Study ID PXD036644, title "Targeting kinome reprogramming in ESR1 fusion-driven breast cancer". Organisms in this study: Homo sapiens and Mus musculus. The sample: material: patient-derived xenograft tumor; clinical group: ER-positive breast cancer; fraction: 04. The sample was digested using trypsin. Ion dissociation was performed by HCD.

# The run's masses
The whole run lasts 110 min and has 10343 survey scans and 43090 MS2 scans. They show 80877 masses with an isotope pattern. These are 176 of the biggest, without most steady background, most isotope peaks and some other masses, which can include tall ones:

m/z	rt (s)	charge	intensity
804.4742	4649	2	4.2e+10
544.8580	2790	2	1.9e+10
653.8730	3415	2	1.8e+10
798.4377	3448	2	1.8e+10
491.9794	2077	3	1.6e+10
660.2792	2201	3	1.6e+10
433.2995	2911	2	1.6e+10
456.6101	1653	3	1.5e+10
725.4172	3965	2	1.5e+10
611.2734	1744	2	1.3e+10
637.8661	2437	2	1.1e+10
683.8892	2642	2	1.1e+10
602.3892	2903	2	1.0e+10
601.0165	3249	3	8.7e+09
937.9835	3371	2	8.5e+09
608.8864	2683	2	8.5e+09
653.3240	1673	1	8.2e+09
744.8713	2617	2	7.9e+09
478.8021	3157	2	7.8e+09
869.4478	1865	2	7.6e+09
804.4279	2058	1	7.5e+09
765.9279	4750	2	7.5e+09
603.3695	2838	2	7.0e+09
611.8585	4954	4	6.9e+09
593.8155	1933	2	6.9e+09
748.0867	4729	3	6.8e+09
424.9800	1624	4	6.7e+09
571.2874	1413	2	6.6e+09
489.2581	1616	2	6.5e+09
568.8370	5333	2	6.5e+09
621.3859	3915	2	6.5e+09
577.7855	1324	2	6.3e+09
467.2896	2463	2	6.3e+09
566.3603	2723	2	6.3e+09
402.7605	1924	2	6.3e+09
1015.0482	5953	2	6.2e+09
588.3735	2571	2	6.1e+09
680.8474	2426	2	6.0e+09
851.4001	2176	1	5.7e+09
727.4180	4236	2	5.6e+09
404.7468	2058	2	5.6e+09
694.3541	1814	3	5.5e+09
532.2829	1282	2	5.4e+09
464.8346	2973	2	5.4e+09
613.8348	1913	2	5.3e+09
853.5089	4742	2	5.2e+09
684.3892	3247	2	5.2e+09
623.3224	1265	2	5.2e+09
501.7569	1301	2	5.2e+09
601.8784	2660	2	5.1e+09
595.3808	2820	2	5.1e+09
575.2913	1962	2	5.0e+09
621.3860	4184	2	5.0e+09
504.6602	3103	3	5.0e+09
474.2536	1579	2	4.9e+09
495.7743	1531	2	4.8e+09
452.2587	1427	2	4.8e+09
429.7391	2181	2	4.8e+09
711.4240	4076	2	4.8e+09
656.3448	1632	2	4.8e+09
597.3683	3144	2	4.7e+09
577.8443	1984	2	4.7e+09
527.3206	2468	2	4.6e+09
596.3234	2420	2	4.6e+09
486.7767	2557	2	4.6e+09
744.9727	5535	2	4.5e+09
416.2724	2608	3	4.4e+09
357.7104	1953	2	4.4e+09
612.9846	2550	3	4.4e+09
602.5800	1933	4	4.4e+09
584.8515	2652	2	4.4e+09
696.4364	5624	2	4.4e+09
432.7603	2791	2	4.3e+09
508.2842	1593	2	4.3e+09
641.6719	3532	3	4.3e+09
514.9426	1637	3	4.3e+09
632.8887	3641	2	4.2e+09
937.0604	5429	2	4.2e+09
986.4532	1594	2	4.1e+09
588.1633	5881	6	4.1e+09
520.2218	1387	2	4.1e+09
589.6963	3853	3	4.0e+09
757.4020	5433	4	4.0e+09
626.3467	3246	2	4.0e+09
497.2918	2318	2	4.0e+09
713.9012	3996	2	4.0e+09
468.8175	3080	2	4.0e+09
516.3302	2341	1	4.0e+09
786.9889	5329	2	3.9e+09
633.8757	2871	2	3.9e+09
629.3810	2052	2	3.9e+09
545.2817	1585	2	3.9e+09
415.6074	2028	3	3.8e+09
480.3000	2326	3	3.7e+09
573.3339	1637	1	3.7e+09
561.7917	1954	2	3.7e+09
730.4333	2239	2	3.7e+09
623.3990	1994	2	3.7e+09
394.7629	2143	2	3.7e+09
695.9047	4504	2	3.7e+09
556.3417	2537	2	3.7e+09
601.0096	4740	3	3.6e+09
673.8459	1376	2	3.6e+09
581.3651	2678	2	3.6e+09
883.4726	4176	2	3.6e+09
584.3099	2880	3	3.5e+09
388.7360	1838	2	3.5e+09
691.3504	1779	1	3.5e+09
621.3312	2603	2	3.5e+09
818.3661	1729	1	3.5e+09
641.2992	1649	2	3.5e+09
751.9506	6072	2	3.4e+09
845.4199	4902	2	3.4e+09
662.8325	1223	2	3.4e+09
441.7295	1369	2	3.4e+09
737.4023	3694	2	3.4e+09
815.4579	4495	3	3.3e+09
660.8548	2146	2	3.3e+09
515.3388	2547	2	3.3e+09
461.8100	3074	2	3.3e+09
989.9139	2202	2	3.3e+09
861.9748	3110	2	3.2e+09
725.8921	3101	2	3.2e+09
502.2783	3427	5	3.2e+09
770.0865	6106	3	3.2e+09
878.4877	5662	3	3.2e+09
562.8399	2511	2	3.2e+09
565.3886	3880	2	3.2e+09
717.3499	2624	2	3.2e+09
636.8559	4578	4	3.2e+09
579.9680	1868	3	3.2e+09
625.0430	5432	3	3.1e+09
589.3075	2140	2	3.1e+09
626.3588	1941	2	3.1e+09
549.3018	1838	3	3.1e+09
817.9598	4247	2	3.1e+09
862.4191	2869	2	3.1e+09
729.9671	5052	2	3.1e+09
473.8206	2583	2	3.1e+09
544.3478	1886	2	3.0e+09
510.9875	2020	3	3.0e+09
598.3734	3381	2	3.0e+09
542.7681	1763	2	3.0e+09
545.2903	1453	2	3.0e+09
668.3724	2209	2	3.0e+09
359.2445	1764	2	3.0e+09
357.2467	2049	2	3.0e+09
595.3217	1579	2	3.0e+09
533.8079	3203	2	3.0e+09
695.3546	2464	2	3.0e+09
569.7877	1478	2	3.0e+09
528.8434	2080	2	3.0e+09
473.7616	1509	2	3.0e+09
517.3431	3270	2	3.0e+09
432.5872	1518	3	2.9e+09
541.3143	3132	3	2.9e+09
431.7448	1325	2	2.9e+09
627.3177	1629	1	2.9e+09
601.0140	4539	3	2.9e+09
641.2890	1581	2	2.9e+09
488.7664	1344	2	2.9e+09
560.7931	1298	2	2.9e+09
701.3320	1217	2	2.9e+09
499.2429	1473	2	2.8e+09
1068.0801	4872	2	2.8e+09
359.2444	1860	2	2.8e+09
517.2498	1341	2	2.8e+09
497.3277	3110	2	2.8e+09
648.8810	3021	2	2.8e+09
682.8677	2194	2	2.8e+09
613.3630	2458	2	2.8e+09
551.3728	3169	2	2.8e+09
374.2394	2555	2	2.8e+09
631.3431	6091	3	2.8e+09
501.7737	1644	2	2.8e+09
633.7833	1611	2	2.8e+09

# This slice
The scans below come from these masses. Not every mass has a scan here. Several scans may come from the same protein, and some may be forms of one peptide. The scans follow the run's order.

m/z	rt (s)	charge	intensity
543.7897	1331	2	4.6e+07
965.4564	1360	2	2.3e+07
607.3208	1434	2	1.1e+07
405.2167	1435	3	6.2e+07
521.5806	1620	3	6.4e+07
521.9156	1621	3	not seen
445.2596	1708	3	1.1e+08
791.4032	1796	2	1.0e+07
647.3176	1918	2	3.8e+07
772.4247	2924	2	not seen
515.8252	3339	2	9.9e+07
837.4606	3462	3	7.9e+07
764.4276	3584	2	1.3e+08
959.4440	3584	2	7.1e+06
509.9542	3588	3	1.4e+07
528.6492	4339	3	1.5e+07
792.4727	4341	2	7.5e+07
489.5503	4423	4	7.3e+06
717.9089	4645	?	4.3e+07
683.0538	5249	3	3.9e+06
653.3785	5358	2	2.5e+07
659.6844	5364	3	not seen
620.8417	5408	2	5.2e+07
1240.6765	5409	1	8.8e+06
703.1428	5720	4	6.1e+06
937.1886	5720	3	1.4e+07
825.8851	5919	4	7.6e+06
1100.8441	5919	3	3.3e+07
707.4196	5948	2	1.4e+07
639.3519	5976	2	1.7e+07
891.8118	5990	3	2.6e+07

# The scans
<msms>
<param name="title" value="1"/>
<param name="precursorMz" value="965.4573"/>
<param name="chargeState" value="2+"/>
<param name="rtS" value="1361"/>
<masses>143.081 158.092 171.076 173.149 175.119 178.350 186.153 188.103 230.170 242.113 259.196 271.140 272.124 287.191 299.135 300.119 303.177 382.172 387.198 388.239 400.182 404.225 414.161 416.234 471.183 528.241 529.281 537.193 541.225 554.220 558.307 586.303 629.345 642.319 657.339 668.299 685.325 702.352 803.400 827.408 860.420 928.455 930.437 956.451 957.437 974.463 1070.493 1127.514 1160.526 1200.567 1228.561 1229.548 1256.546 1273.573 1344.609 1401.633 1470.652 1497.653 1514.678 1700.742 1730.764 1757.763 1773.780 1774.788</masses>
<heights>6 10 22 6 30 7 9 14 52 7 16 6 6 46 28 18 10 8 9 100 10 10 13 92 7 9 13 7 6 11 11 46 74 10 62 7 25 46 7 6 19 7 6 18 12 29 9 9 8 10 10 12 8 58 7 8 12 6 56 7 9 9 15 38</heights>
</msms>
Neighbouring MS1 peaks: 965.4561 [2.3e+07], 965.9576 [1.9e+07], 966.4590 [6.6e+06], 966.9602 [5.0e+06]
Annotated peaks: y1 +R 175.12; y3 +GA 303.18; y4 +T 404.23; y7 +P(+15.99)GQ 702.35; y8 +T 803.40; y9 +G 860.42; y10 +N 974.46; y12 +GE 1160.53; y13 +P(+15.99) 1273.57; y14 +A 1344.61; y15 +G 1401.63; y16 +P(+15.99) 1514.68; b1 +(+229.16)-G 287.19; b2 +E 416.23; b3 +P(+15.99) 529.28; b4 +G 586.30; b5 +A 657.34; b7 +P(+15.99)G 827.41; b8 +E 956.45; b9 +N 1070.49; b10 +G 1127.51; b11 +T 1228.56; y1-17 158.09; y4-17 387.20; y7-17 685.33; y10-17 957.44; y13-17 1256.55; y16-17 1497.65; a1 259.20; a2 388.24; a4 558.31; a5 629.35; a8 928.46; a11 1200.57; internal P(+15.99)G-28 143.08; internal P(+15.99)G 171.08; internal P(+15.99)GA 242.11; internal GTP(+15.99) 272.12; internal P(+15.99)GQ 299.14; internal EP(+15.99)G 300.12; internal TP(+15.99)GQ 400.18; internal P(+15.99)GEN 414.16; internal P(+15.99)GENG 471.18; internal P(+15.99)GQTGA 528.24; internal P(+15.99)GAP(+15.99)GE 541.23; tag ion 230.17
Best match: (+229.16)-GEP(+15.99)GAP(+15.99)GENGTP(+15.99)GQTGAR, probability 0.75; or other, probability 0.25
From: Collagen alpha-2(I) chain (COL1A2, P08123, Homo sapiens), if the peptide is right

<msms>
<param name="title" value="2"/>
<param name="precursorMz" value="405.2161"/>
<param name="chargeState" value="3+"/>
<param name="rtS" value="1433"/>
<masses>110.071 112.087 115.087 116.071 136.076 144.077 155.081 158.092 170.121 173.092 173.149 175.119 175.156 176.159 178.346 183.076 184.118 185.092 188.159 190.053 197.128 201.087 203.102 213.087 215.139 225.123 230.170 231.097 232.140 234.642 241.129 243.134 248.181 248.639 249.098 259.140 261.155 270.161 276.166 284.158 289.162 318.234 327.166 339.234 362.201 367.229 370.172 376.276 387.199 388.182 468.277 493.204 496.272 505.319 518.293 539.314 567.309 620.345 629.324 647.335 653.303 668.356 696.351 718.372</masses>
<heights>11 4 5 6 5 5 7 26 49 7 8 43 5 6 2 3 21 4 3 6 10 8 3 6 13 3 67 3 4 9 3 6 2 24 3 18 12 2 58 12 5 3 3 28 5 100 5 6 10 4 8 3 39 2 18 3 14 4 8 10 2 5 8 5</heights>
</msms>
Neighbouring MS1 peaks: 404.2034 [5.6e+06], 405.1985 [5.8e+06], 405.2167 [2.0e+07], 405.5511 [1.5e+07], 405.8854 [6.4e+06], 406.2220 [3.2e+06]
Annotated peaks: y1 +R 175.12; y2 +T 276.17; y4 +IE 518.29; y5 +E 647.34; y6 +A 718.37; b1 +(+229.16)-H 367.23; b1(2+) 184.12; b2 +E 496.27; b2(2+) 248.64; b3 +A 567.31; b3(2+) 284.16; b4 +E 696.35; y1-17 158.09; y2-17 259.14; y3-18 387.20; y3-17 388.18; y5-18 629.32; a1 339.23; a2 468.28; a3 539.31; a4 668.36; internal EA-28 173.09; internal EA-18 183.08; internal EA 201.09; internal ET-28 203.10; internal ET-18 213.09; internal EI-28 215.14; internal EI-18 225.12; internal ET 231.10; internal EI 243.13; Imm-H 110.07; Imm-R-17 112.09; tag ion 230.17
Best match: (+229.16)-HEAEIETR, probability 0.99
From: Helicase SRCAP (SRCAP, Q6ZRS2, Homo sapiens)

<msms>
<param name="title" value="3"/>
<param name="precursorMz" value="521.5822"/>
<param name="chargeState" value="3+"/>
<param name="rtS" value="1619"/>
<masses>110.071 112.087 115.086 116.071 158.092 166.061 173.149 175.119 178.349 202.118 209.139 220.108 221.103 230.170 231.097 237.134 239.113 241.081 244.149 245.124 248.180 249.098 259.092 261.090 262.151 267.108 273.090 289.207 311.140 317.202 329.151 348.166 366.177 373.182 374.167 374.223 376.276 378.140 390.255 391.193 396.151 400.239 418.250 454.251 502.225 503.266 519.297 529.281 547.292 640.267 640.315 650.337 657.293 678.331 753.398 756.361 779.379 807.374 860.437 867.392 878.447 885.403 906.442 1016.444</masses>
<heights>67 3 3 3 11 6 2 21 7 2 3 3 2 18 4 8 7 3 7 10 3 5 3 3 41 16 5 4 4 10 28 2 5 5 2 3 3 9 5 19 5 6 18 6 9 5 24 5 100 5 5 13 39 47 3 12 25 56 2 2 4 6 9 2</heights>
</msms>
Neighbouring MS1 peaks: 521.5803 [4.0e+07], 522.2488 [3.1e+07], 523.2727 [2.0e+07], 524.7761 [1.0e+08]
Annotated peaks: y1 +R 175.12; y2 +S 262.15; y3 +E 391.19; y5 +HE 657.29; y5(2+) 329.15; y6 +V 756.36; y7 +E 885.40; y8 +M 1016.44; b1 +(+229.16)-S 317.20; b2 +T 418.25; b3 +E 547.29; b4 +M 678.33; b5 +E 807.37; b6 +V 906.44; y1-17 158.09; y2-17 245.12; y3-18 373.18; y3-17 374.17; y4-18 502.23; y5-17 640.27; y7-18 867.39; b2-18 400.24; b3-18 529.28; a1 289.21; a2 390.26; a3 519.30; a4 650.34; a5 779.38; a6 878.45; internal VH-28 209.14; internal TE 231.10; internal VH 237.13; internal HE-28 239.11; internal EE-18 241.08; internal HE-18 249.10; internal EE 259.09; internal EM 261.09; internal HE 267.11; internal EVH-18 348.17; internal EVH 366.18; internal HEE-18 378.14; internal HEE 396.15; Imm-H 110.07; Imm-R-17 112.09; tag ion 230.17
Best match: (+229.16)-STEMEVHEESR, probability 0.99
From: Phosphatase and actin regulator 2 (PHACTR2, O75167, Homo sapiens)

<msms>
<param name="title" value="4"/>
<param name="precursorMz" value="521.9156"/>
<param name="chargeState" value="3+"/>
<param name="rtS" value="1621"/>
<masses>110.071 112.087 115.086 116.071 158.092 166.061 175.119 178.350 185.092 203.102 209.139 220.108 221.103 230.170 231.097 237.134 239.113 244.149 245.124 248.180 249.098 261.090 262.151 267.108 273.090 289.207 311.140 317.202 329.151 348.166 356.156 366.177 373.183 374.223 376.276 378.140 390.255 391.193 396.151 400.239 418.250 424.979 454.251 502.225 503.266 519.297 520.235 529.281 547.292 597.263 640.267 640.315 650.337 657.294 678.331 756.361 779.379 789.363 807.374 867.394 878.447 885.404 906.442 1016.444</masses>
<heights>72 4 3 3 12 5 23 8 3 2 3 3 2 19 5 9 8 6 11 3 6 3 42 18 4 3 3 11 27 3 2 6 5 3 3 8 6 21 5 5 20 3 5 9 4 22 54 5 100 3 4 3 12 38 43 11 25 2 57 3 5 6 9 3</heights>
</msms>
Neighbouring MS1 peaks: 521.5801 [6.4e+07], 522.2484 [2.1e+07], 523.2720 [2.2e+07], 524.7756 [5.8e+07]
Annotated peaks: y1 +R 175.12; y2 +S 262.15; y3 +E 391.19; y4 +E 520.24; y5 +H 657.29; y5(2+) 329.15; y6 +V 756.36; y7 +E 885.40; y8 +M 1016.44; b1 +(+229.16)-S 317.20; b2 +T 418.25; b3 +E 547.29; b4 +M 678.33; b5 +E 807.37; b6 +V 906.44; y1-17 158.09; y2-17 245.12; y3-18 373.18; y4-18 502.23; y5-17 640.27; y7-18 867.39; b2-18 400.24; b3-18 529.28; b5-18 789.36; a1 289.21; a2 390.26; a3 519.30; a4 650.34; a5 779.38; a6 878.45; internal TE-28 203.10; internal VH-28 209.14; internal TE 231.10; internal VH 237.13; internal HE-28 239.11; internal HE-18 249.10; internal EM 261.09; internal HE 267.11; internal EVH-18 348.17; internal EVH 366.18; internal HEE-18 378.14; internal HEE 396.15; Imm-H 110.07; Imm-R-17 112.09; tag ion 230.17
Best match: (+229.16)-STEMEVHEESR at M+1, probability 0.99
From: Phosphatase and actin regulator 2 (PHACTR2, O75167, Homo sapiens)

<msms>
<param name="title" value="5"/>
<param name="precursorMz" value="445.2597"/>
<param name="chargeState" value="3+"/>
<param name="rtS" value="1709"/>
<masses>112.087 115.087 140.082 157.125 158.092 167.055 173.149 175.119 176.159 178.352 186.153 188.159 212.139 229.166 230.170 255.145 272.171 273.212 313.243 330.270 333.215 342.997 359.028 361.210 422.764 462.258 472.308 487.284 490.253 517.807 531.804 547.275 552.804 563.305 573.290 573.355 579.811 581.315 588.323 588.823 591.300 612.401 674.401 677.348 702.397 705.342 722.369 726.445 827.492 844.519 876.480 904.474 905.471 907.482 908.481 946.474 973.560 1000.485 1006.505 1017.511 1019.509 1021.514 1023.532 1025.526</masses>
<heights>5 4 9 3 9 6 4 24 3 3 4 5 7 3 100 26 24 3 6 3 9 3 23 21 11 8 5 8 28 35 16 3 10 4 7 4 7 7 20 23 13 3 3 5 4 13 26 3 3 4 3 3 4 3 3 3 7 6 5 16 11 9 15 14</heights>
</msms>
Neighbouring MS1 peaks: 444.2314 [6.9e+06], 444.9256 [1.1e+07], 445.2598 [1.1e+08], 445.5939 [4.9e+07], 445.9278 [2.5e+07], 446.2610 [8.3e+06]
Annotated peaks: y1 +R 175.12; y2 +P 272.17; y5 +TNK(+229.16) 844.52; y5(2+) 422.76; y6 +E 973.56; y6(2+) 487.28; b1 +(+229.16)-M 361.21; b2 +E 490.25; b3 +T 591.30; b4 +N 705.34; b5(2+) +K(+229.16) 531.80; y1-17 158.09; y2-17 255.15; y3-17 612.40; y4-17 726.45; y5-17 827.49; b3-18 573.29; a1 333.22; a2 462.26; a3 563.31; a4 677.35; internal TNK(+229.16) 573.36; internal ETNK(+229.16) 702.40; Imm-R-17 112.09; tag ion 230.17
Best match: (+229.16)-METNK(+229.16)PR, probability 0.99
From: ATP-dependent RNA helicase DHX29 (DHX29, Q7Z478, Homo sapiens)

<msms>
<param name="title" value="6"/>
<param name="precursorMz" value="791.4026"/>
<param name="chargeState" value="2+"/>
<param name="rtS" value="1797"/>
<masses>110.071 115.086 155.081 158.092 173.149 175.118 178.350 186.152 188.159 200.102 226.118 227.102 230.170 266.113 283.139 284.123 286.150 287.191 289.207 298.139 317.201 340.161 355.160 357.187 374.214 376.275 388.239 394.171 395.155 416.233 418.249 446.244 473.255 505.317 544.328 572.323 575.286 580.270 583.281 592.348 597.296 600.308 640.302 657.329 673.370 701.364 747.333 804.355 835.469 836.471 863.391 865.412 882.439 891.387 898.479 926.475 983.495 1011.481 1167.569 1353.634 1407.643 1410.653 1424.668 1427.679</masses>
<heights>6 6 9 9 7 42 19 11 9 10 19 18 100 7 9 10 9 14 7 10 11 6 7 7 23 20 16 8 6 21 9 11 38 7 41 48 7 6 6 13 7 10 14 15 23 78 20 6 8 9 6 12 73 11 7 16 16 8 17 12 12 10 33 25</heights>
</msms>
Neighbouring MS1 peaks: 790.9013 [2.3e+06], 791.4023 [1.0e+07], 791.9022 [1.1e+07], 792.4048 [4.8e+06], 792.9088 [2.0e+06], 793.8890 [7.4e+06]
Annotated peaks: y1 +K(+229.16) 376.28; y2 +E 505.32; y3 +S 592.35; y6 +GSV 835.47; b1 +(+229.16)-S 317.20; b2 +E 446.24; b3 +E 575.29; b5 +GN(+0.98) 747.33; b6 +G 804.36; b7 +S 891.39; a1 289.21; a2 418.25; a7 863.39; tag ion 230.17
Best match: (+229.16)-SEEGN(+0.98)GSVSEK(+229.16), probability 0.90
From: Phosphatase and actin regulator 2 (PHACTR2, O75167, Homo sapiens)

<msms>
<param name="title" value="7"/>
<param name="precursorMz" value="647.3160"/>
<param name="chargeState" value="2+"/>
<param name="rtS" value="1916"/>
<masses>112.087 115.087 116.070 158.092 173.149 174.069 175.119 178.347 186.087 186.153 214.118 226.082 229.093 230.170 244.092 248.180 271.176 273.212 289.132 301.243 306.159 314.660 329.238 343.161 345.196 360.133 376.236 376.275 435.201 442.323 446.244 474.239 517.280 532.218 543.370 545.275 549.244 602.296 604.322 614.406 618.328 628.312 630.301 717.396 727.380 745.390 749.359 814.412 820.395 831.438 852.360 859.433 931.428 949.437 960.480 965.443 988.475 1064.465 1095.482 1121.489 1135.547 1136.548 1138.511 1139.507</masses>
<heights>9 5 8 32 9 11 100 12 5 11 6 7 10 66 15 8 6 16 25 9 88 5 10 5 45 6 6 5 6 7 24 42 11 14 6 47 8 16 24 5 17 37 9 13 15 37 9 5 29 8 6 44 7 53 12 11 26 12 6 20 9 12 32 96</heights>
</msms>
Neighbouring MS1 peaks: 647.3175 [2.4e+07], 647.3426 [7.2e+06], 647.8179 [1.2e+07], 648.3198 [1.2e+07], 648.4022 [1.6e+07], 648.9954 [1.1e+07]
Annotated peaks: y1 +R 175.12; y2 +M 306.16; y3 +E 435.20; y4 +N 549.24; y6 +TV 749.36; y7 +A 820.40; y8 +E 949.44; b1 +(+229.16)-D 345.20; b2 +E 474.24; b3 +A 545.28; b5 +TV 745.39; b6 +N 859.43; b7 +E 988.48; y1-17 158.09; y2-17 289.13; y4-17 532.22; y5-18 630.30; y8-18 931.43; b4-18 628.31; b5-18 727.38; a2 446.24; a3 517.28; a5 717.40; a6 831.44; a7 960.48; internal VN 214.12; internal NE-18 226.08; internal NE 244.09; internal VNE 343.16; Imm-R-17 112.09; tag ion 230.17
Best match: (+229.16)-DEATVNEMR, probability 0.99
From: Solute carrier family 12 member 3 (SLC12A3, P55017, Homo sapiens)

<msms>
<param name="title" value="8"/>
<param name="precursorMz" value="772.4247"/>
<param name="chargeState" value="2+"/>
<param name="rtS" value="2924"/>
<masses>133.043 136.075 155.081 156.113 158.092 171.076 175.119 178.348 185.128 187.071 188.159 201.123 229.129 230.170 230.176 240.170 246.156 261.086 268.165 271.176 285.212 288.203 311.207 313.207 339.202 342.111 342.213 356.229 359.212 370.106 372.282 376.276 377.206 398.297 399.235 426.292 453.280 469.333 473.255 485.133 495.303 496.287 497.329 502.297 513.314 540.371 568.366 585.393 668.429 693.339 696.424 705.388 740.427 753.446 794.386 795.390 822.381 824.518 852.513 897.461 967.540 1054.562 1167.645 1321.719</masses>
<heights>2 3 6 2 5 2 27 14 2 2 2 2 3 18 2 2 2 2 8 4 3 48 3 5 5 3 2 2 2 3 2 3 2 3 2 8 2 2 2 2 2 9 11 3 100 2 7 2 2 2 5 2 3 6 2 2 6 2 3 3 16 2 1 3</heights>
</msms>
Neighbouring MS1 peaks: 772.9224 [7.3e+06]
Annotated peaks: y1 +R 175.12; y2 +A 246.16; y5 +PGL 513.31; y11 1054.56; y12 +L 1167.65; b1 +(+229.16)-M(+15.99) 377.21; y1-17 158.09; y2-17 229.13; y3-17 342.21; y4-17 399.24; y5-17 496.29; b2-64 426.29; b3-64 497.33; b4-64 568.37; b5-64 696.42; b6-64 753.45; b7-64 852.51; b8-64 967.54; p-64(2+) 740.43; internal PGL 268.17; internal PGLA 339.20; tag ion 230.17
Best match: (+229.16)-M(+15.99)LAAQGVDPGLAR, probability 0.90
From: Thymidine phosphorylase (TYMP, P19971, Homo sapiens)

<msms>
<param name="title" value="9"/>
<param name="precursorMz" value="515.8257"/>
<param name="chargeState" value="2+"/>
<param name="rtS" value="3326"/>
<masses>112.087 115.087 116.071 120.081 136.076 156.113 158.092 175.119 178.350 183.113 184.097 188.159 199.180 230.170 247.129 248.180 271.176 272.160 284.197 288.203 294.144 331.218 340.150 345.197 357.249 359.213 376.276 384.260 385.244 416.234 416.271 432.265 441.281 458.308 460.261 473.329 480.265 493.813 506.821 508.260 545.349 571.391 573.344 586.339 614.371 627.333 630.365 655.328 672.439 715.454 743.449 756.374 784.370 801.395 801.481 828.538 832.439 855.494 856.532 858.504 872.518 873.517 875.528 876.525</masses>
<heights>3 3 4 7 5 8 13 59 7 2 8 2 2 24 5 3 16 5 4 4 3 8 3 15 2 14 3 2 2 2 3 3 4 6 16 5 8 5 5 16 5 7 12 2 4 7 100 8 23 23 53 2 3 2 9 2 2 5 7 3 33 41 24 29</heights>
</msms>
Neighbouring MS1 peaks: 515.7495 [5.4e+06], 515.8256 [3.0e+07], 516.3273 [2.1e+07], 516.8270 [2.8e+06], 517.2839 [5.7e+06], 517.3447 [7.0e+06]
Annotated peaks: y1 +R 175.12; y2 +L 288.20; y4 +GL 458.31; y5 +L 571.39; y6 +T 672.44; b1 +(+229.16)-E 359.21; b2 +T 460.26; b3 +L 573.34; b4 +G 630.37; b5 +L 743.45; b6 +L 856.53; y1-17 158.09; y2-17 271.18; y3-17 384.26; y4-17 441.28; a1 331.22; a2 432.27; a3 545.35; a5 715.45; a6 828.54; p-18(2+) 506.82; internal TLG 272.16; internal LGL 284.20; internal TLGL 385.24; Imm-R-17 112.09; tag ion 230.17
Best match: (+229.16)-ETLGLLR, probability 0.99
From: Translation initiation factor eIF2B subunit beta (EIF2B2, P49770, Homo sapiens)

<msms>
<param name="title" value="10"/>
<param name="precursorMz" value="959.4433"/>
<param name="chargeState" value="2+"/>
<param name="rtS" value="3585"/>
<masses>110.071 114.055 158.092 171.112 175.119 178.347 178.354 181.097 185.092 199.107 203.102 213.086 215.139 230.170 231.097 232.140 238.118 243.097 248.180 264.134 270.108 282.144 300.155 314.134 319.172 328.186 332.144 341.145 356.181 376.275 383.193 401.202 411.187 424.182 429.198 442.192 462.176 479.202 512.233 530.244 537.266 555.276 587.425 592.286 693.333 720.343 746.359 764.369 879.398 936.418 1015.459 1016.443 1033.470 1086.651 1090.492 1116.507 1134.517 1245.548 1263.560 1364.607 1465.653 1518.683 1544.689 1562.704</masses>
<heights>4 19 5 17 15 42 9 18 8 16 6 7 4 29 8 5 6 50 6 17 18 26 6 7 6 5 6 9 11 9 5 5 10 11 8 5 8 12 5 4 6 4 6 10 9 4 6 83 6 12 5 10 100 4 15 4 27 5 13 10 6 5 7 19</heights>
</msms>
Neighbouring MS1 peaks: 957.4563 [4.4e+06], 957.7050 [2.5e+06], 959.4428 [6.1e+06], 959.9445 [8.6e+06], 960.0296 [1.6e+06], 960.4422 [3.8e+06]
Annotated peaks: y1 +R 175.12; y2 +G 232.14; y3 +S 319.17; y4 +C(+57.02) 479.20; y5 +L 592.29; y6 +T 693.33; y7 +A 764.37; y8 +D 879.40; y9 +G 936.42; y10 +P 1033.47; y11 +T 1134.52; y12 +E 1263.56; y13 +T 1364.61; y14 +T 1465.65; y15 +P 1562.70; b1 +(+42.01)-A 114.06; b2 +E 243.10; b3 +L 356.18; y1-17 158.09; y4-17 462.18; y7-18 746.36; y10-18 1015.46; y10-17 1016.44; y11-18 1116.51; y12-18 1245.55; y15-18 1544.69; a3 328.19; internal PT-28 171.11; internal PT-18 181.10; internal TT-18 185.09; internal PT 199.11; internal TT 203.10; internal TE-18 213.09; internal TL 215.14; internal TE 231.10; internal PGD 270.11; internal PTT-18 282.14; internal PTT 300.16; internal TTE-18 314.13; internal TTE 332.14; internal PGDA 341.15; internal DATL 401.20; internal PTTE 429.20; internal PGDAT 442.19; internal PTTET 530.24; internal PGDATL 555.28
Best match: (+42.01)-AELPTTETPGDATLC(+57.02)SGR, probability 0.99
From: Solute carrier family 12 member 3 (SLC12A3, P55017, Homo sapiens)

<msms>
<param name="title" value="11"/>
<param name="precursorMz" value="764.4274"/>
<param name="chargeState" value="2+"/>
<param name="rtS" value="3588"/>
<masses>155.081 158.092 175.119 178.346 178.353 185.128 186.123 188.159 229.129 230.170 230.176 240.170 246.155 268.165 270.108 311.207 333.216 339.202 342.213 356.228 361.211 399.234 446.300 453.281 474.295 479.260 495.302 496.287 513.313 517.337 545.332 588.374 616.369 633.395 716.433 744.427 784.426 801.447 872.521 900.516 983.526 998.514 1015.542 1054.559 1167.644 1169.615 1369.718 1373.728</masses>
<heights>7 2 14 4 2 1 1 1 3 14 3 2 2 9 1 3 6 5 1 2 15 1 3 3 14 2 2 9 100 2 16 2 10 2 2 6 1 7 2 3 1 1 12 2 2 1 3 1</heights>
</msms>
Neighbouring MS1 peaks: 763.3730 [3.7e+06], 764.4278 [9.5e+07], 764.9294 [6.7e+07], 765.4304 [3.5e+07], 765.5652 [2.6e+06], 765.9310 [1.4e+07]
Against scan 8, this peptide measures about 15.99 Da lighter. Recurring here: scan 8's y1, y2, y5, y11 and y12. Shifted by that mass: that scan's b1 to 361.21.
Annotated peaks: y1 +R 175.12; y2 +A 246.16; y5 +PGL 513.31; y8 +GVD 784.43; y10 +AQ 983.53; y11 +A 1054.56; y12 +L 1167.64; b1 +(+229.16)-M 361.21; b2 +L 474.30; b3 +A 545.33; b4 +A 616.37; b5 +Q 744.43; b6 +G 801.45; b7 +V 900.52; b8 +D 1015.54; b10 +PG 1169.62; y1-17 158.09; y2-17 229.13; y3-17 342.21; y4-17 399.23; y5-17 496.29; b8-17 998.51; a1 333.22; a2 446.30; a3 517.34; a4 588.37; a5 716.43; a7 872.52; internal PG 155.08; internal LA 185.13; internal PGL 268.17; internal DPG 270.11; internal PGLA 339.20; tag ion 230.17
Best match: (+229.16)-MLAAQGVDPGLAR, probability 0.99
From: Thymidine phosphorylase (TYMP, P19971, Homo sapiens)

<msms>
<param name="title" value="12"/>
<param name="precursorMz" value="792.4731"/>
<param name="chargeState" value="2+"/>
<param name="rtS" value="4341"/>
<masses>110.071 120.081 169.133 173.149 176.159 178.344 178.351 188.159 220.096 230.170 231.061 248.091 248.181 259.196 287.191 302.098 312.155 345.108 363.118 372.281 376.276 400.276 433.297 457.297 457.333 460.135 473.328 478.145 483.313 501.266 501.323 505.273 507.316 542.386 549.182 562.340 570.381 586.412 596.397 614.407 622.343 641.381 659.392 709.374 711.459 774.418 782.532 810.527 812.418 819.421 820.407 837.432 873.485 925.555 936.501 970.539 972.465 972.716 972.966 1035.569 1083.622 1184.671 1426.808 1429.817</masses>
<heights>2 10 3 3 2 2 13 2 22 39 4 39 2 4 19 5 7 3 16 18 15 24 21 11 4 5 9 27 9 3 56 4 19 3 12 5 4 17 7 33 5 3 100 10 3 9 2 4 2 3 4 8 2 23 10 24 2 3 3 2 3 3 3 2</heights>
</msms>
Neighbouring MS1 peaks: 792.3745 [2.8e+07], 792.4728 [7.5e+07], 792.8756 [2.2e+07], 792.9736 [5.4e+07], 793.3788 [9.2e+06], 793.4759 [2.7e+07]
Annotated peaks: y1 +K(+229.16) 376.28; y2 +G 433.30; y3 +E 562.34; y4 +P 659.39; y5 +D 774.42; y6 +V 873.49; y7 +P 970.54; y8 +L 1083.62; y9 +T 1184.67; b1 +(+229.16)-G 287.19; b2 +I 400.28; b3 +T 501.32; b4 +L 614.41; b5 +P 711.46; b6 +V 810.53; b7 +D 925.56; y4-18 641.38; b3-18 483.31; b4-18 596.40; a1 259.20; a2 372.28; a3 473.33; a4 586.41; a6 782.53; internal PVD 312.16; tag ion 230.17
Best match: (+229.16)-GITLPVDPEGK(+229.16), probability 0.99
From: Heterogeneous nuclear ribonucleoprotein F (HNRNPF, P52597, Homo sapiens)

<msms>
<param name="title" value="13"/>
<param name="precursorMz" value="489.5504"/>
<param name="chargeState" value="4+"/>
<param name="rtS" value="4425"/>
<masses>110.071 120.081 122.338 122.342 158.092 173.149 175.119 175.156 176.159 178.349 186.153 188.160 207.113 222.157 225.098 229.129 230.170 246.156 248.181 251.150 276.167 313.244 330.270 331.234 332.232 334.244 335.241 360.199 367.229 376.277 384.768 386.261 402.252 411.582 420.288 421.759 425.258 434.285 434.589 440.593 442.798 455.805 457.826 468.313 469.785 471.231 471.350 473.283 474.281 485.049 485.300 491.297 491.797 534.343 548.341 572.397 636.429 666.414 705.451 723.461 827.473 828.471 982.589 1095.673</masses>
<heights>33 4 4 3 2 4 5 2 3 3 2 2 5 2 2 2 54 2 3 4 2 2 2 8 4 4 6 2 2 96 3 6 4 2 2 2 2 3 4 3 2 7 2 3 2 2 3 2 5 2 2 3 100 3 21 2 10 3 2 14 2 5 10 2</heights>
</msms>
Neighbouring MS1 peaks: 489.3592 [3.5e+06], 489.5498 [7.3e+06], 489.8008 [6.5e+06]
Annotated peaks: y1 +K(+229.16) 376.28; y3 +FL 636.43; y4 +S 723.46; b6(2+) 434.29; b7 +D 982.59; b7(2+) 491.80; b8 +L 1095.67; b8(2+) 548.34; b9(3+) +H 411.58; b10(3+) +S 440.59; y2-18 471.35; y4-18 705.45; y5-18(2+) 421.76; b2-17 468.31; b4-17 666.41; p-18(4+) 485.05; p-17(4+) 485.30; internal HS 225.10; internal LH 251.15; Imm-H 110.07; Imm-F 120.08; tag ion 230.17
Best match: (+229.16)-VRPTLADLHSFLK(+229.16), probability 0.99
From: Solute carrier family 12 member 3 (SLC12A3, P55017, Homo sapiens)

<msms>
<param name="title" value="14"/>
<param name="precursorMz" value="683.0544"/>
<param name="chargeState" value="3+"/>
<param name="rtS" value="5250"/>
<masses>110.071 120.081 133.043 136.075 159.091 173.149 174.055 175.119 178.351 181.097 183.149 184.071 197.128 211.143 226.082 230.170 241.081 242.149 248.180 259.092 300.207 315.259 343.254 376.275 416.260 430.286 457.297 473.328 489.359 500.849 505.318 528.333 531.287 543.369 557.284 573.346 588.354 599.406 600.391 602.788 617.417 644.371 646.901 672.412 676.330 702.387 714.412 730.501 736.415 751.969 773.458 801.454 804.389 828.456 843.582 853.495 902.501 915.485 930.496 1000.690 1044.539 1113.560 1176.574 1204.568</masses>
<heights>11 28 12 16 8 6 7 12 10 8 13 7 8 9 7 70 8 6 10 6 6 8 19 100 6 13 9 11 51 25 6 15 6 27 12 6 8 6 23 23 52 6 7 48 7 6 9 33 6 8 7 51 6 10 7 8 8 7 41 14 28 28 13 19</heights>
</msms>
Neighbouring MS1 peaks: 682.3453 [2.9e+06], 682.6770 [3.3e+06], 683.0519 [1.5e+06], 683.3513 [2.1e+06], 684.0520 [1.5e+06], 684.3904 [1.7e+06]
Annotated peaks: y1 +K(+229.16) 376.28; y2 +L 489.36; y3 +Q 617.42; y4 +I 730.50; y5 +L 843.58; b1 +(+229.16)-L 343.25; b2 +S 430.29; b3 +L 543.37; b4 +E 672.41; b5 +E 801.45; b6 +E 930.50; b7 +N 1044.54; b8 +C(+57.02) 1204.57; y3-18 599.41; y3-17 600.39; a1 315.26; a5 773.46; a6 902.50; a8 1176.57; internal EE-18 241.08; internal IQ 242.15; internal EE 259.09; Imm-C(cam) 133.04; tag ion 230.17
Best match: (+229.16)-LSLEEENC(+57.02)LIQLK(+229.16), probability 0.99
From: Protein BCAP (ODF2L, Q9ULJ1, Homo sapiens)

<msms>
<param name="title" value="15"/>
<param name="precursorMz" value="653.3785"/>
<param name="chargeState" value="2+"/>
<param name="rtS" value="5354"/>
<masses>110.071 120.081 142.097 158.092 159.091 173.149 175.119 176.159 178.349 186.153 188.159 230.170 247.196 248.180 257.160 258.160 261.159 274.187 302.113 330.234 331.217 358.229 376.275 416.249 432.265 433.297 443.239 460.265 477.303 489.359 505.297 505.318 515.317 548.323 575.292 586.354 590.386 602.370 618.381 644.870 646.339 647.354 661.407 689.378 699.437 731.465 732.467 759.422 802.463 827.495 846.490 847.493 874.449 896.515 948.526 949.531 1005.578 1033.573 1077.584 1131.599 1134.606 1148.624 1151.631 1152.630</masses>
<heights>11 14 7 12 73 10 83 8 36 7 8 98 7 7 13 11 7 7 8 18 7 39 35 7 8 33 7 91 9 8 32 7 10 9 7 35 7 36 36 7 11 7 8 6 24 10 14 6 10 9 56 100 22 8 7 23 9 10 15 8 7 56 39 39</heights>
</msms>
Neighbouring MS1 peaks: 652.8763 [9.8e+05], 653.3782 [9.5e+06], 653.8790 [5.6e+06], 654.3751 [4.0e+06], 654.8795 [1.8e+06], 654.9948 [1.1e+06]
Annotated peaks: y1 +R 175.12; y2 +V 274.19; y3 +W 460.27; y4 +D 575.29; y7 +FLI 948.53; b1 +(+229.16)-Q 358.23; b2 +F 505.30; b3 +L 618.38; b4 +I 731.47; b5 +D 846.49; y1-17 158.09; y2-17 257.16; y3-17 443.24; a1 330.23; a2 477.30; a3 590.39; p-17(2+) 644.87; Imm-F 120.08; Imm-W 159.09; tag ion 230.17
Best match: (+229.16)-QFLIDWVR, probability 0.99
From: ATP-dependent RNA helicase DHX29 (DHX29, Q7Z478, Homo sapiens)
Apparently also in the isolation window: (+229.16)-WVAIQSVSAWPEK(+229.16) (3+, m/z 653.71): y1 376.28; y2 505.32; b2 515.32; b3 586.35; y3 602.37; b4 699.44; b5 827.50

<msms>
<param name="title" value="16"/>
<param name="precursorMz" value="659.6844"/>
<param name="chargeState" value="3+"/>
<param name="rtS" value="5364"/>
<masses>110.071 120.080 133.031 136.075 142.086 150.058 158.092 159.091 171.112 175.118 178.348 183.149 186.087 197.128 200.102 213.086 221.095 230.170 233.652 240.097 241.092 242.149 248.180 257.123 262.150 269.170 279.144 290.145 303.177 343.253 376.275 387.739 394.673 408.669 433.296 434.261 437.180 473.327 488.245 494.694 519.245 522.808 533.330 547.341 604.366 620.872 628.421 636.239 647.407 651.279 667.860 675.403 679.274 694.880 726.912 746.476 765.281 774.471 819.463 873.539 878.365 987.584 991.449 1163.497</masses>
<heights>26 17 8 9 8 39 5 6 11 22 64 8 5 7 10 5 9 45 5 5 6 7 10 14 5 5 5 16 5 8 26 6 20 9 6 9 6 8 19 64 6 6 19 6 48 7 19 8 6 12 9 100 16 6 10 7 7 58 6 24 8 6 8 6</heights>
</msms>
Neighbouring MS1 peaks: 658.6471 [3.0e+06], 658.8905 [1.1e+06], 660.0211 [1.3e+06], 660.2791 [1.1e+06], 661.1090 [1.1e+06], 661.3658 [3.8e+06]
Annotated peaks: y1 +M 150.06; y2 +A 221.10; b2 +(+229.16)-GF 434.26; b3 +V 533.33; b4 +A 604.37; b5 +A 675.40; b6 +V 774.47; b7 +V 873.54; b8 +N 987.58; a5 647.41; a6 746.48; internal VAA 242.15; internal AQG 257.12; Imm-F 120.08; tag ion 230.17
Best match: (+229.16)-GFVAAVVNGSAQGAQIGAM, probability 0.99
From: Thymidine phosphorylase (TYMP, P19971, Homo sapiens)

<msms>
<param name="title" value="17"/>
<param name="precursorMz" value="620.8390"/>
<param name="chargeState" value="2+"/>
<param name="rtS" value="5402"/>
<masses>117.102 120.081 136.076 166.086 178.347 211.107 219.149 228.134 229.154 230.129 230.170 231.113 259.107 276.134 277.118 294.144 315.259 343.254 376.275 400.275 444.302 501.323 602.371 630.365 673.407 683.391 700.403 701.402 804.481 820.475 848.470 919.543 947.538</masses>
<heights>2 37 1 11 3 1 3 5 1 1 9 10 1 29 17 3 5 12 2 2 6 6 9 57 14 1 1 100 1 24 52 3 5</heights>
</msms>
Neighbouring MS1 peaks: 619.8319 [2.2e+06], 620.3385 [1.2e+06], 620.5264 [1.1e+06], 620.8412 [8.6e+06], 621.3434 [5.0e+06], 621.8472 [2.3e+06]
Annotated peaks: y1 +F 166.09; y2 +Q 294.14; b1 +(+229.16)-I 343.25; b2 +T 444.30; b3 +G 501.32; b4 +E 630.37; b5 +A 701.40; b6 +F 848.47; b7 +V 947.54; y2-18 276.13; y2-17 277.12; b5-18 683.39; a1 315.26; a4 602.37; a5 673.41; a6 820.48; a7 919.54; internal VQ 228.13; Imm-F 120.08; tag ion 230.17
Best match: (+229.16)-ITGEAFVQF, probability 0.99
From: Heterogeneous nuclear ribonucleoprotein F (HNRNPF, P52597, Homo sapiens)

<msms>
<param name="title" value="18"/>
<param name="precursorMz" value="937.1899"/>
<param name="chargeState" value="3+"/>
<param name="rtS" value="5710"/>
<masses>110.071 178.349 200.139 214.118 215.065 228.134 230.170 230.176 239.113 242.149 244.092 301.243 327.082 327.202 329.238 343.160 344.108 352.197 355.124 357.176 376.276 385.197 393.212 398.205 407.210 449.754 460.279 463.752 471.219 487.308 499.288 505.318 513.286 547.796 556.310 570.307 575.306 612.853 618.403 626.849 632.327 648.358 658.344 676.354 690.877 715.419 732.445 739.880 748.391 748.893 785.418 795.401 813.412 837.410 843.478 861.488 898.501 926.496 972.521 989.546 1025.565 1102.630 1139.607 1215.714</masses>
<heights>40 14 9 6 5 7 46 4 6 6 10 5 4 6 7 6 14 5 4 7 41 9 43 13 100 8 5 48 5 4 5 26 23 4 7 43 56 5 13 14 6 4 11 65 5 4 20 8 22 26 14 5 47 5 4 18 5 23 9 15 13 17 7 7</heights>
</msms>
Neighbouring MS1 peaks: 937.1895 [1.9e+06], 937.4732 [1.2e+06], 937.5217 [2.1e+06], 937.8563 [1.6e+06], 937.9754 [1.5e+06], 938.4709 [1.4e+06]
Annotated peaks: y1 +K(+229.16) 376.28; y2 +E 505.32; y3 +L 618.40; y4 +N 732.45; y5 +E 861.49; y6 +Q 989.55; y7 +L 1102.63; y8 +I 1215.71; b1 +(+229.16)-V 329.24; b2 +M 460.28; b3 +D 575.31; b4 +T 676.35; b5 +H 813.41; b5(2+) 407.21; b6 +L 926.50; b6(2+) 463.75; b7 +V 1025.57; b7(2+) 513.29; b8 +N 1139.61; b8(2+) 570.31; b9(2+) +I 626.85; b10(2+) +Q 690.88; b11(2+) +D 748.39; y2-18 487.31; y5-18 843.48; y6-17 972.52; b4-18 658.34; b5-18 795.40; b5-18(2+) 398.21; b11-17(2+) 739.88; a1 301.24; a4 648.36; a5 785.42; a6 898.50; internal NI-28 200.14; internal VN 214.12; internal NI 228.13; internal TH 239.11; internal IQ 242.15; internal QD 244.09; internal LVN 327.20; internal QDV 343.16; internal THL 352.20; internal IQD 357.18; internal NIQD 471.22; Imm-H 110.07; tag ion 230.17; b11(2+) isotope 748.89
Best match: (+229.16)-VMDTHLVNIQDVILQENLEK(+229.16), probability 0.99
From: TBC1 domain family member 5 (TBC1D5, Q92609, Homo sapiens)

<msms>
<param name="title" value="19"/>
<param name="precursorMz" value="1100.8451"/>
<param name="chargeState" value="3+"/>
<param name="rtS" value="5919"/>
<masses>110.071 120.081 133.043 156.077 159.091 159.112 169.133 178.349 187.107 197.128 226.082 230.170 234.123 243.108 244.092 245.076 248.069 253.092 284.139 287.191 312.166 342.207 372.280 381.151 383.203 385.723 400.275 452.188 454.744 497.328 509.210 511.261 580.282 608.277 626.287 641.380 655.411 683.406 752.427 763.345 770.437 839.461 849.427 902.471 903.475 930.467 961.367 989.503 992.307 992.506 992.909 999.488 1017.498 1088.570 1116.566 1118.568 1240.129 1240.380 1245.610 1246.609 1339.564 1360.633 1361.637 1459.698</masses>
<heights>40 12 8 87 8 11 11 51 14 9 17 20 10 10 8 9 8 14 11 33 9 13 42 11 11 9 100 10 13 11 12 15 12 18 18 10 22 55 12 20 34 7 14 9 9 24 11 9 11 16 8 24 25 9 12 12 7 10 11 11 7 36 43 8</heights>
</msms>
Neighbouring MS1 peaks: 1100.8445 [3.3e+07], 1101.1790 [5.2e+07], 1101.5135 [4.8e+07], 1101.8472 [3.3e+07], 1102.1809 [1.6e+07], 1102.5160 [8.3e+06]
Annotated peaks: y1 +H 156.08; y3 +GV 312.17; y4 +A 383.20; y6 +GA 511.26; y7 +D 626.29; y8 +H 763.35; y13 1339.56; b1 +(+229.16)-G 287.19; b2 +L 400.28; b3 +P 497.33; b4 +W 683.41; b5 +S 770.44; b6 +C(+57.02) 930.47; b7 +S 1017.50; b8 +V 1116.57; b9 +E 1245.61; b10 +D 1360.63; b11 +V 1459.70; y7-18 608.28; b5-18 752.43; b7-18 999.49; a2 372.28; a4 655.41; a6 902.47; a7 989.50; a8 1088.57; internal SV-28 159.11; internal SV 187.11; internal QN 243.11; internal DGA 244.09; internal ED 245.08; internal SC(+57.02) 248.07; internal HD 253.09; internal PW 284.14; internal HDGA 381.15; Imm-H 110.07; Imm-F 120.08; Imm-C(cam) 133.04; Imm-W 159.09; tag ion 230.17; a6 isotope 903.48; b9 isotope 1246.61; b10 isotope 1361.64
Best match: (+229.16)-GLPWSC(+57.02)SVEDVQNFLSDC(+57.02)TIHDGAAGVH, probability 0.99
From: Heterogeneous nuclear ribonucleoprotein F (HNRNPF, P52597, Homo sapiens)

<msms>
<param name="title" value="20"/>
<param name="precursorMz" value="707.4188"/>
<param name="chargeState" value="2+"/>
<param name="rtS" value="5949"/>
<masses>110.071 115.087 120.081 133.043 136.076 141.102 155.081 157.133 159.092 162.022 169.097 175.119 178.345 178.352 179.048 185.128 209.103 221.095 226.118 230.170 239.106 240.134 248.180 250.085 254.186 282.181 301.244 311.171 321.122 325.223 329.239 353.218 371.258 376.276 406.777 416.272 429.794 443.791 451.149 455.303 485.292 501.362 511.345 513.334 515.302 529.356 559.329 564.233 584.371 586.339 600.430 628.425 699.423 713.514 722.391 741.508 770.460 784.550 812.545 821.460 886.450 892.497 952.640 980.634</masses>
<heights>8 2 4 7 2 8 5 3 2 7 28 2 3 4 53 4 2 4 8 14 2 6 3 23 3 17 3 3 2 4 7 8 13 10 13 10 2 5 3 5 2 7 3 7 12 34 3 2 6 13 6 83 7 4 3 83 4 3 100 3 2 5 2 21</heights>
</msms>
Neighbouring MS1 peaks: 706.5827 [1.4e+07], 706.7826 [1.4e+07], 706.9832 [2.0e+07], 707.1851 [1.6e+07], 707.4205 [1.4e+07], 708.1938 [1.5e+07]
Annotated peaks: y1 +C(+57.02) 179.05; y2 +A 250.09; y3 +A 321.12; b1 +(+229.16)-V 329.24; b2 +S 416.27; b3 +L 529.36; b4 +V 628.43; b5 +L 741.51; b6 +A 812.55; b8 +PA 980.63; b3-18 511.35; a1 301.24; a3 501.36; a4 600.43; a5 713.51; a6 784.55; a8 952.64; internal AP-28 141.10; internal LA-28 157.13; internal AP 169.10; internal LA 185.13; internal APA 240.13; internal LAP 282.18; internal LAPA 353.22; Imm-C(cam) 133.04; tag ion 230.17
Best match: (+229.16)-VSLVLAPALAAC(+57.02), probability 0.99
From: Thymidine phosphorylase (TYMP, P19971, Homo sapiens)

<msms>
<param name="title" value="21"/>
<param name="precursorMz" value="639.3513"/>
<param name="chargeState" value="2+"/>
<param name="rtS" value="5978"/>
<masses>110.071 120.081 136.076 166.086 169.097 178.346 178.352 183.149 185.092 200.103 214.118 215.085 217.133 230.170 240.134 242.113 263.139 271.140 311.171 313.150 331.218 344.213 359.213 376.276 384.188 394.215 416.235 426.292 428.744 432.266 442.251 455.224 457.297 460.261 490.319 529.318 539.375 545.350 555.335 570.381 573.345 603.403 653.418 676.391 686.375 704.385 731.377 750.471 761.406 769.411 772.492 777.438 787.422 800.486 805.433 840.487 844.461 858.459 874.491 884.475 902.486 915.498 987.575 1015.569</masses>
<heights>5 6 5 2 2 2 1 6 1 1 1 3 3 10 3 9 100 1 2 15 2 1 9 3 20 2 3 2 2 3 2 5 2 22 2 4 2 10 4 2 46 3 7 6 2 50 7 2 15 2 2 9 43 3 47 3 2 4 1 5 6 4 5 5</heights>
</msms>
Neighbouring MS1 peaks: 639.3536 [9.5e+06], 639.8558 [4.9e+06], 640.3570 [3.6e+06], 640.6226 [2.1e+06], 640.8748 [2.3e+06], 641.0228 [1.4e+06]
Annotated peaks: y1 +F 166.09; y2 +P 263.14; b1 +(+229.16)-E 359.21; b2 +T 460.26; b3 +L 573.35; b4 +M 704.39; b5 +T 805.43; b6 +P 902.49; b7 +I 1015.57; b2-18 442.25; b3-18 555.34; b4-18 686.38; b5-18 787.42; b6-18 884.48; a1 331.22; a2 432.27; a3 545.35; a4 676.39; a5 777.44; a6 874.49; a7 987.58; Imm-F 120.08; tag ion 230.17
Best match: (+229.16)-ETLMTPIPF, probability 0.99
From: TBC1 domain family member 5 (TBC1D5, Q92609, Homo sapiens)

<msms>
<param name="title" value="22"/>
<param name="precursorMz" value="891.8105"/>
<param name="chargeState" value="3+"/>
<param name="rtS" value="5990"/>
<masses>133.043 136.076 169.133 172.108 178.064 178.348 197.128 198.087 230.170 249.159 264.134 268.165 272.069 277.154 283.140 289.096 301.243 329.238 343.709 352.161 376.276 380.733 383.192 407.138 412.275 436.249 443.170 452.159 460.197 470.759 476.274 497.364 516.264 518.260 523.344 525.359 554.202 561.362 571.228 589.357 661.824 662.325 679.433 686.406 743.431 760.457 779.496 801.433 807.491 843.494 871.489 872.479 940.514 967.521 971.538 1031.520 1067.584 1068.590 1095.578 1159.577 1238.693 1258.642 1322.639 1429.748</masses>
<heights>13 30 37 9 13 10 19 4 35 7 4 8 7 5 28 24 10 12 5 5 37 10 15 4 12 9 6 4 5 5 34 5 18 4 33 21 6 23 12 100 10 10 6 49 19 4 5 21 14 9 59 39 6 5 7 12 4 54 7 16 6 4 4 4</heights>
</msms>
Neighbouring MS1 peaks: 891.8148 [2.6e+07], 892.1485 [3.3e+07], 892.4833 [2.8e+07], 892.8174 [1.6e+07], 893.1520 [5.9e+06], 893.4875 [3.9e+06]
Annotated peaks: y1 +K(+229.16) 376.28; y2 +F 523.34; y3(2+) +Y 343.71; y4 +D 801.43; y5 +A 872.48; y6 +V 971.54; y7 +P 1068.59; y9 +GL 1238.69; b1 +(+229.16)-V 329.24; b2 +M(+15.99) 476.27; b3 +L 589.36; b4 +P 686.41; b5 +G 743.43; b6 +Q 871.49; b7 +C(+57.02) 1031.52; b8 +Q 1159.58; b9 +Y 1322.64; b2-64 412.28; b3-64 525.36; b5-64 679.43; b6-64 807.49; b7-64 967.52; b8-64 1095.58; b9-64 1258.64; a1 301.24; a3 561.36; a6 843.49; internal PV-28 169.13; internal PV 197.13; internal YL-28 249.16; internal LPG 268.17; internal YL 277.15; internal PGQ 283.14; internal QC(+57.02) 289.10; internal PVAD 383.19; internal PGQC(+57.02) 443.17; internal C(+57.02)QY 452.16; internal PGQC(+57.02)Q 571.23; Imm-C(cam) 133.04; Imm-Y 136.08; tag ion 230.17
Best match: (+229.16)-VM(+15.99)LPGQC(+57.02)QYLGLPVADYFK(+229.16), probability 0.99
From: ERI1 exoribonuclease 3 (ERI3, O43414, Homo sapiens)

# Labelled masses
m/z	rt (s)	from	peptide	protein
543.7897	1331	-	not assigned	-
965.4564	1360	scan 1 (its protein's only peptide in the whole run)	(+229.16)-GEP(+15.99)GAP(+15.99)GENGTP(+15.99)GQTGAR (uncertain)	COL1A2, if the peptide is right (rests on one peptide)
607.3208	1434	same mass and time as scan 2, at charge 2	(+229.16)-HEAEIETR	SRCAP
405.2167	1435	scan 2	(+229.16)-HEAEIETR	SRCAP
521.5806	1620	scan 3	(+229.16)-STEMEVHEESR	PHACTR2
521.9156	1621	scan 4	(+229.16)-STEMEVHEESR at M+1	PHACTR2
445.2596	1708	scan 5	(+229.16)-METNK(+229.16)PR	DHX29
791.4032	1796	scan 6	(+229.16)-SEEGN(+0.98)GSVSEK(+229.16)	PHACTR2
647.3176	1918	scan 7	(+229.16)-DEATVNEMR	SLC12A3
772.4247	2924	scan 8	(+229.16)-M(+15.99)LAAQGVDPGLAR	TYMP
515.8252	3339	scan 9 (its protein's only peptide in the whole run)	(+229.16)-ETLGLLR	EIF2B2 (rests on one peptide)
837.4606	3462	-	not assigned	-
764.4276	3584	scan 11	(+229.16)-MLAAQGVDPGLAR	TYMP
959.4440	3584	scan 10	(+42.01)-AELPTTETPGDATLC(+57.02)SGR	SLC12A3
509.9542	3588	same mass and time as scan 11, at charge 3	(+229.16)-MLAAQGVDPGLAR	TYMP
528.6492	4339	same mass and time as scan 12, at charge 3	(+229.16)-GITLPVDPEGK(+229.16)	HNRNPF
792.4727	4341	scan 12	(+229.16)-GITLPVDPEGK(+229.16)	HNRNPF
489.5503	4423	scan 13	(+229.16)-VRPTLADLHSFLK(+229.16)	SLC12A3
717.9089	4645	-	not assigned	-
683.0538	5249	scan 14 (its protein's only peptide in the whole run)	(+229.16)-LSLEEENC(+57.02)LIQLK(+229.16)	ODF2L (rests on one peptide)
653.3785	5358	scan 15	(+229.16)-QFLIDWVR	DHX29
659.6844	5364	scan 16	(+229.16)-GFVAAVVNGSAQGAQIGAM	TYMP
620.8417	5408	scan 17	(+229.16)-ITGEAFVQF	HNRNPF
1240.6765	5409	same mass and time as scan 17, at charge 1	(+229.16)-ITGEAFVQF	HNRNPF
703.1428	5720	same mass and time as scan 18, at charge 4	(+229.16)-VMDTHLVNIQDVILQENLEK(+229.16)	TBC1D5
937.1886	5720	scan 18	(+229.16)-VMDTHLVNIQDVILQENLEK(+229.16)	TBC1D5
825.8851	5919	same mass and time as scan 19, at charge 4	(+229.16)-GLPWSC(+57.02)SVEDVQNFLSDC(+57.02)TIHDGAAGVH	HNRNPF
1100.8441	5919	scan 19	(+229.16)-GLPWSC(+57.02)SVEDVQNFLSDC(+57.02)TIHDGAAGVH	HNRNPF
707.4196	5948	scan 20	(+229.16)-VSLVLAPALAAC(+57.02)	TYMP
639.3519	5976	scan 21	(+229.16)-ETLMTPIPF	TBC1D5
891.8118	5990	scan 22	(+229.16)-VM(+15.99)LPGQC(+57.02)QYLGLPVADYFK(+229.16)	ERI3

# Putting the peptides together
- Scans 3, 4 and 6: 2 peptides of Phosphatase and actin regulator 2 (PHACTR2, O75167, Homo sapiens). These scans cover residues 118-128 and 616-626 of its 634 residues.
- Scans 5 and 15: 2 peptides of ATP-dependent RNA helicase DHX29 (DHX29, Q7Z478, Homo sapiens). These scans cover residues 381-388 and 482-488 of its 1369 residues.
- Scans 7, 10 and 13: 3 peptides of Solute carrier family 12 member 3 (SLC12A3, P55017, Homo sapiens). These scans cover residues 2-19, 82-94 and 926-934 of its 1021 residues.
- Scans 8, 11, 16 and 20: 3 peptides of Thymidine phosphorylase (TYMP, P19971, Homo sapiens). These scans cover residues 56-74, 125-136 and 346-358 of its 482 residues.
- Scans 12, 17 and 19: 3 peptides of Heterogeneous nuclear ribonucleoprotein F (HNRNPF, P52597, Homo sapiens). These scans cover residues 17-44 and 140-159 of its 415 residues.
- Scans 18 and 21: 2 peptides of TBC1 domain family member 5 (TBC1D5, Q92609, Homo sapiens). These scans cover residues 277-285 and 612-631 of its 795 residues.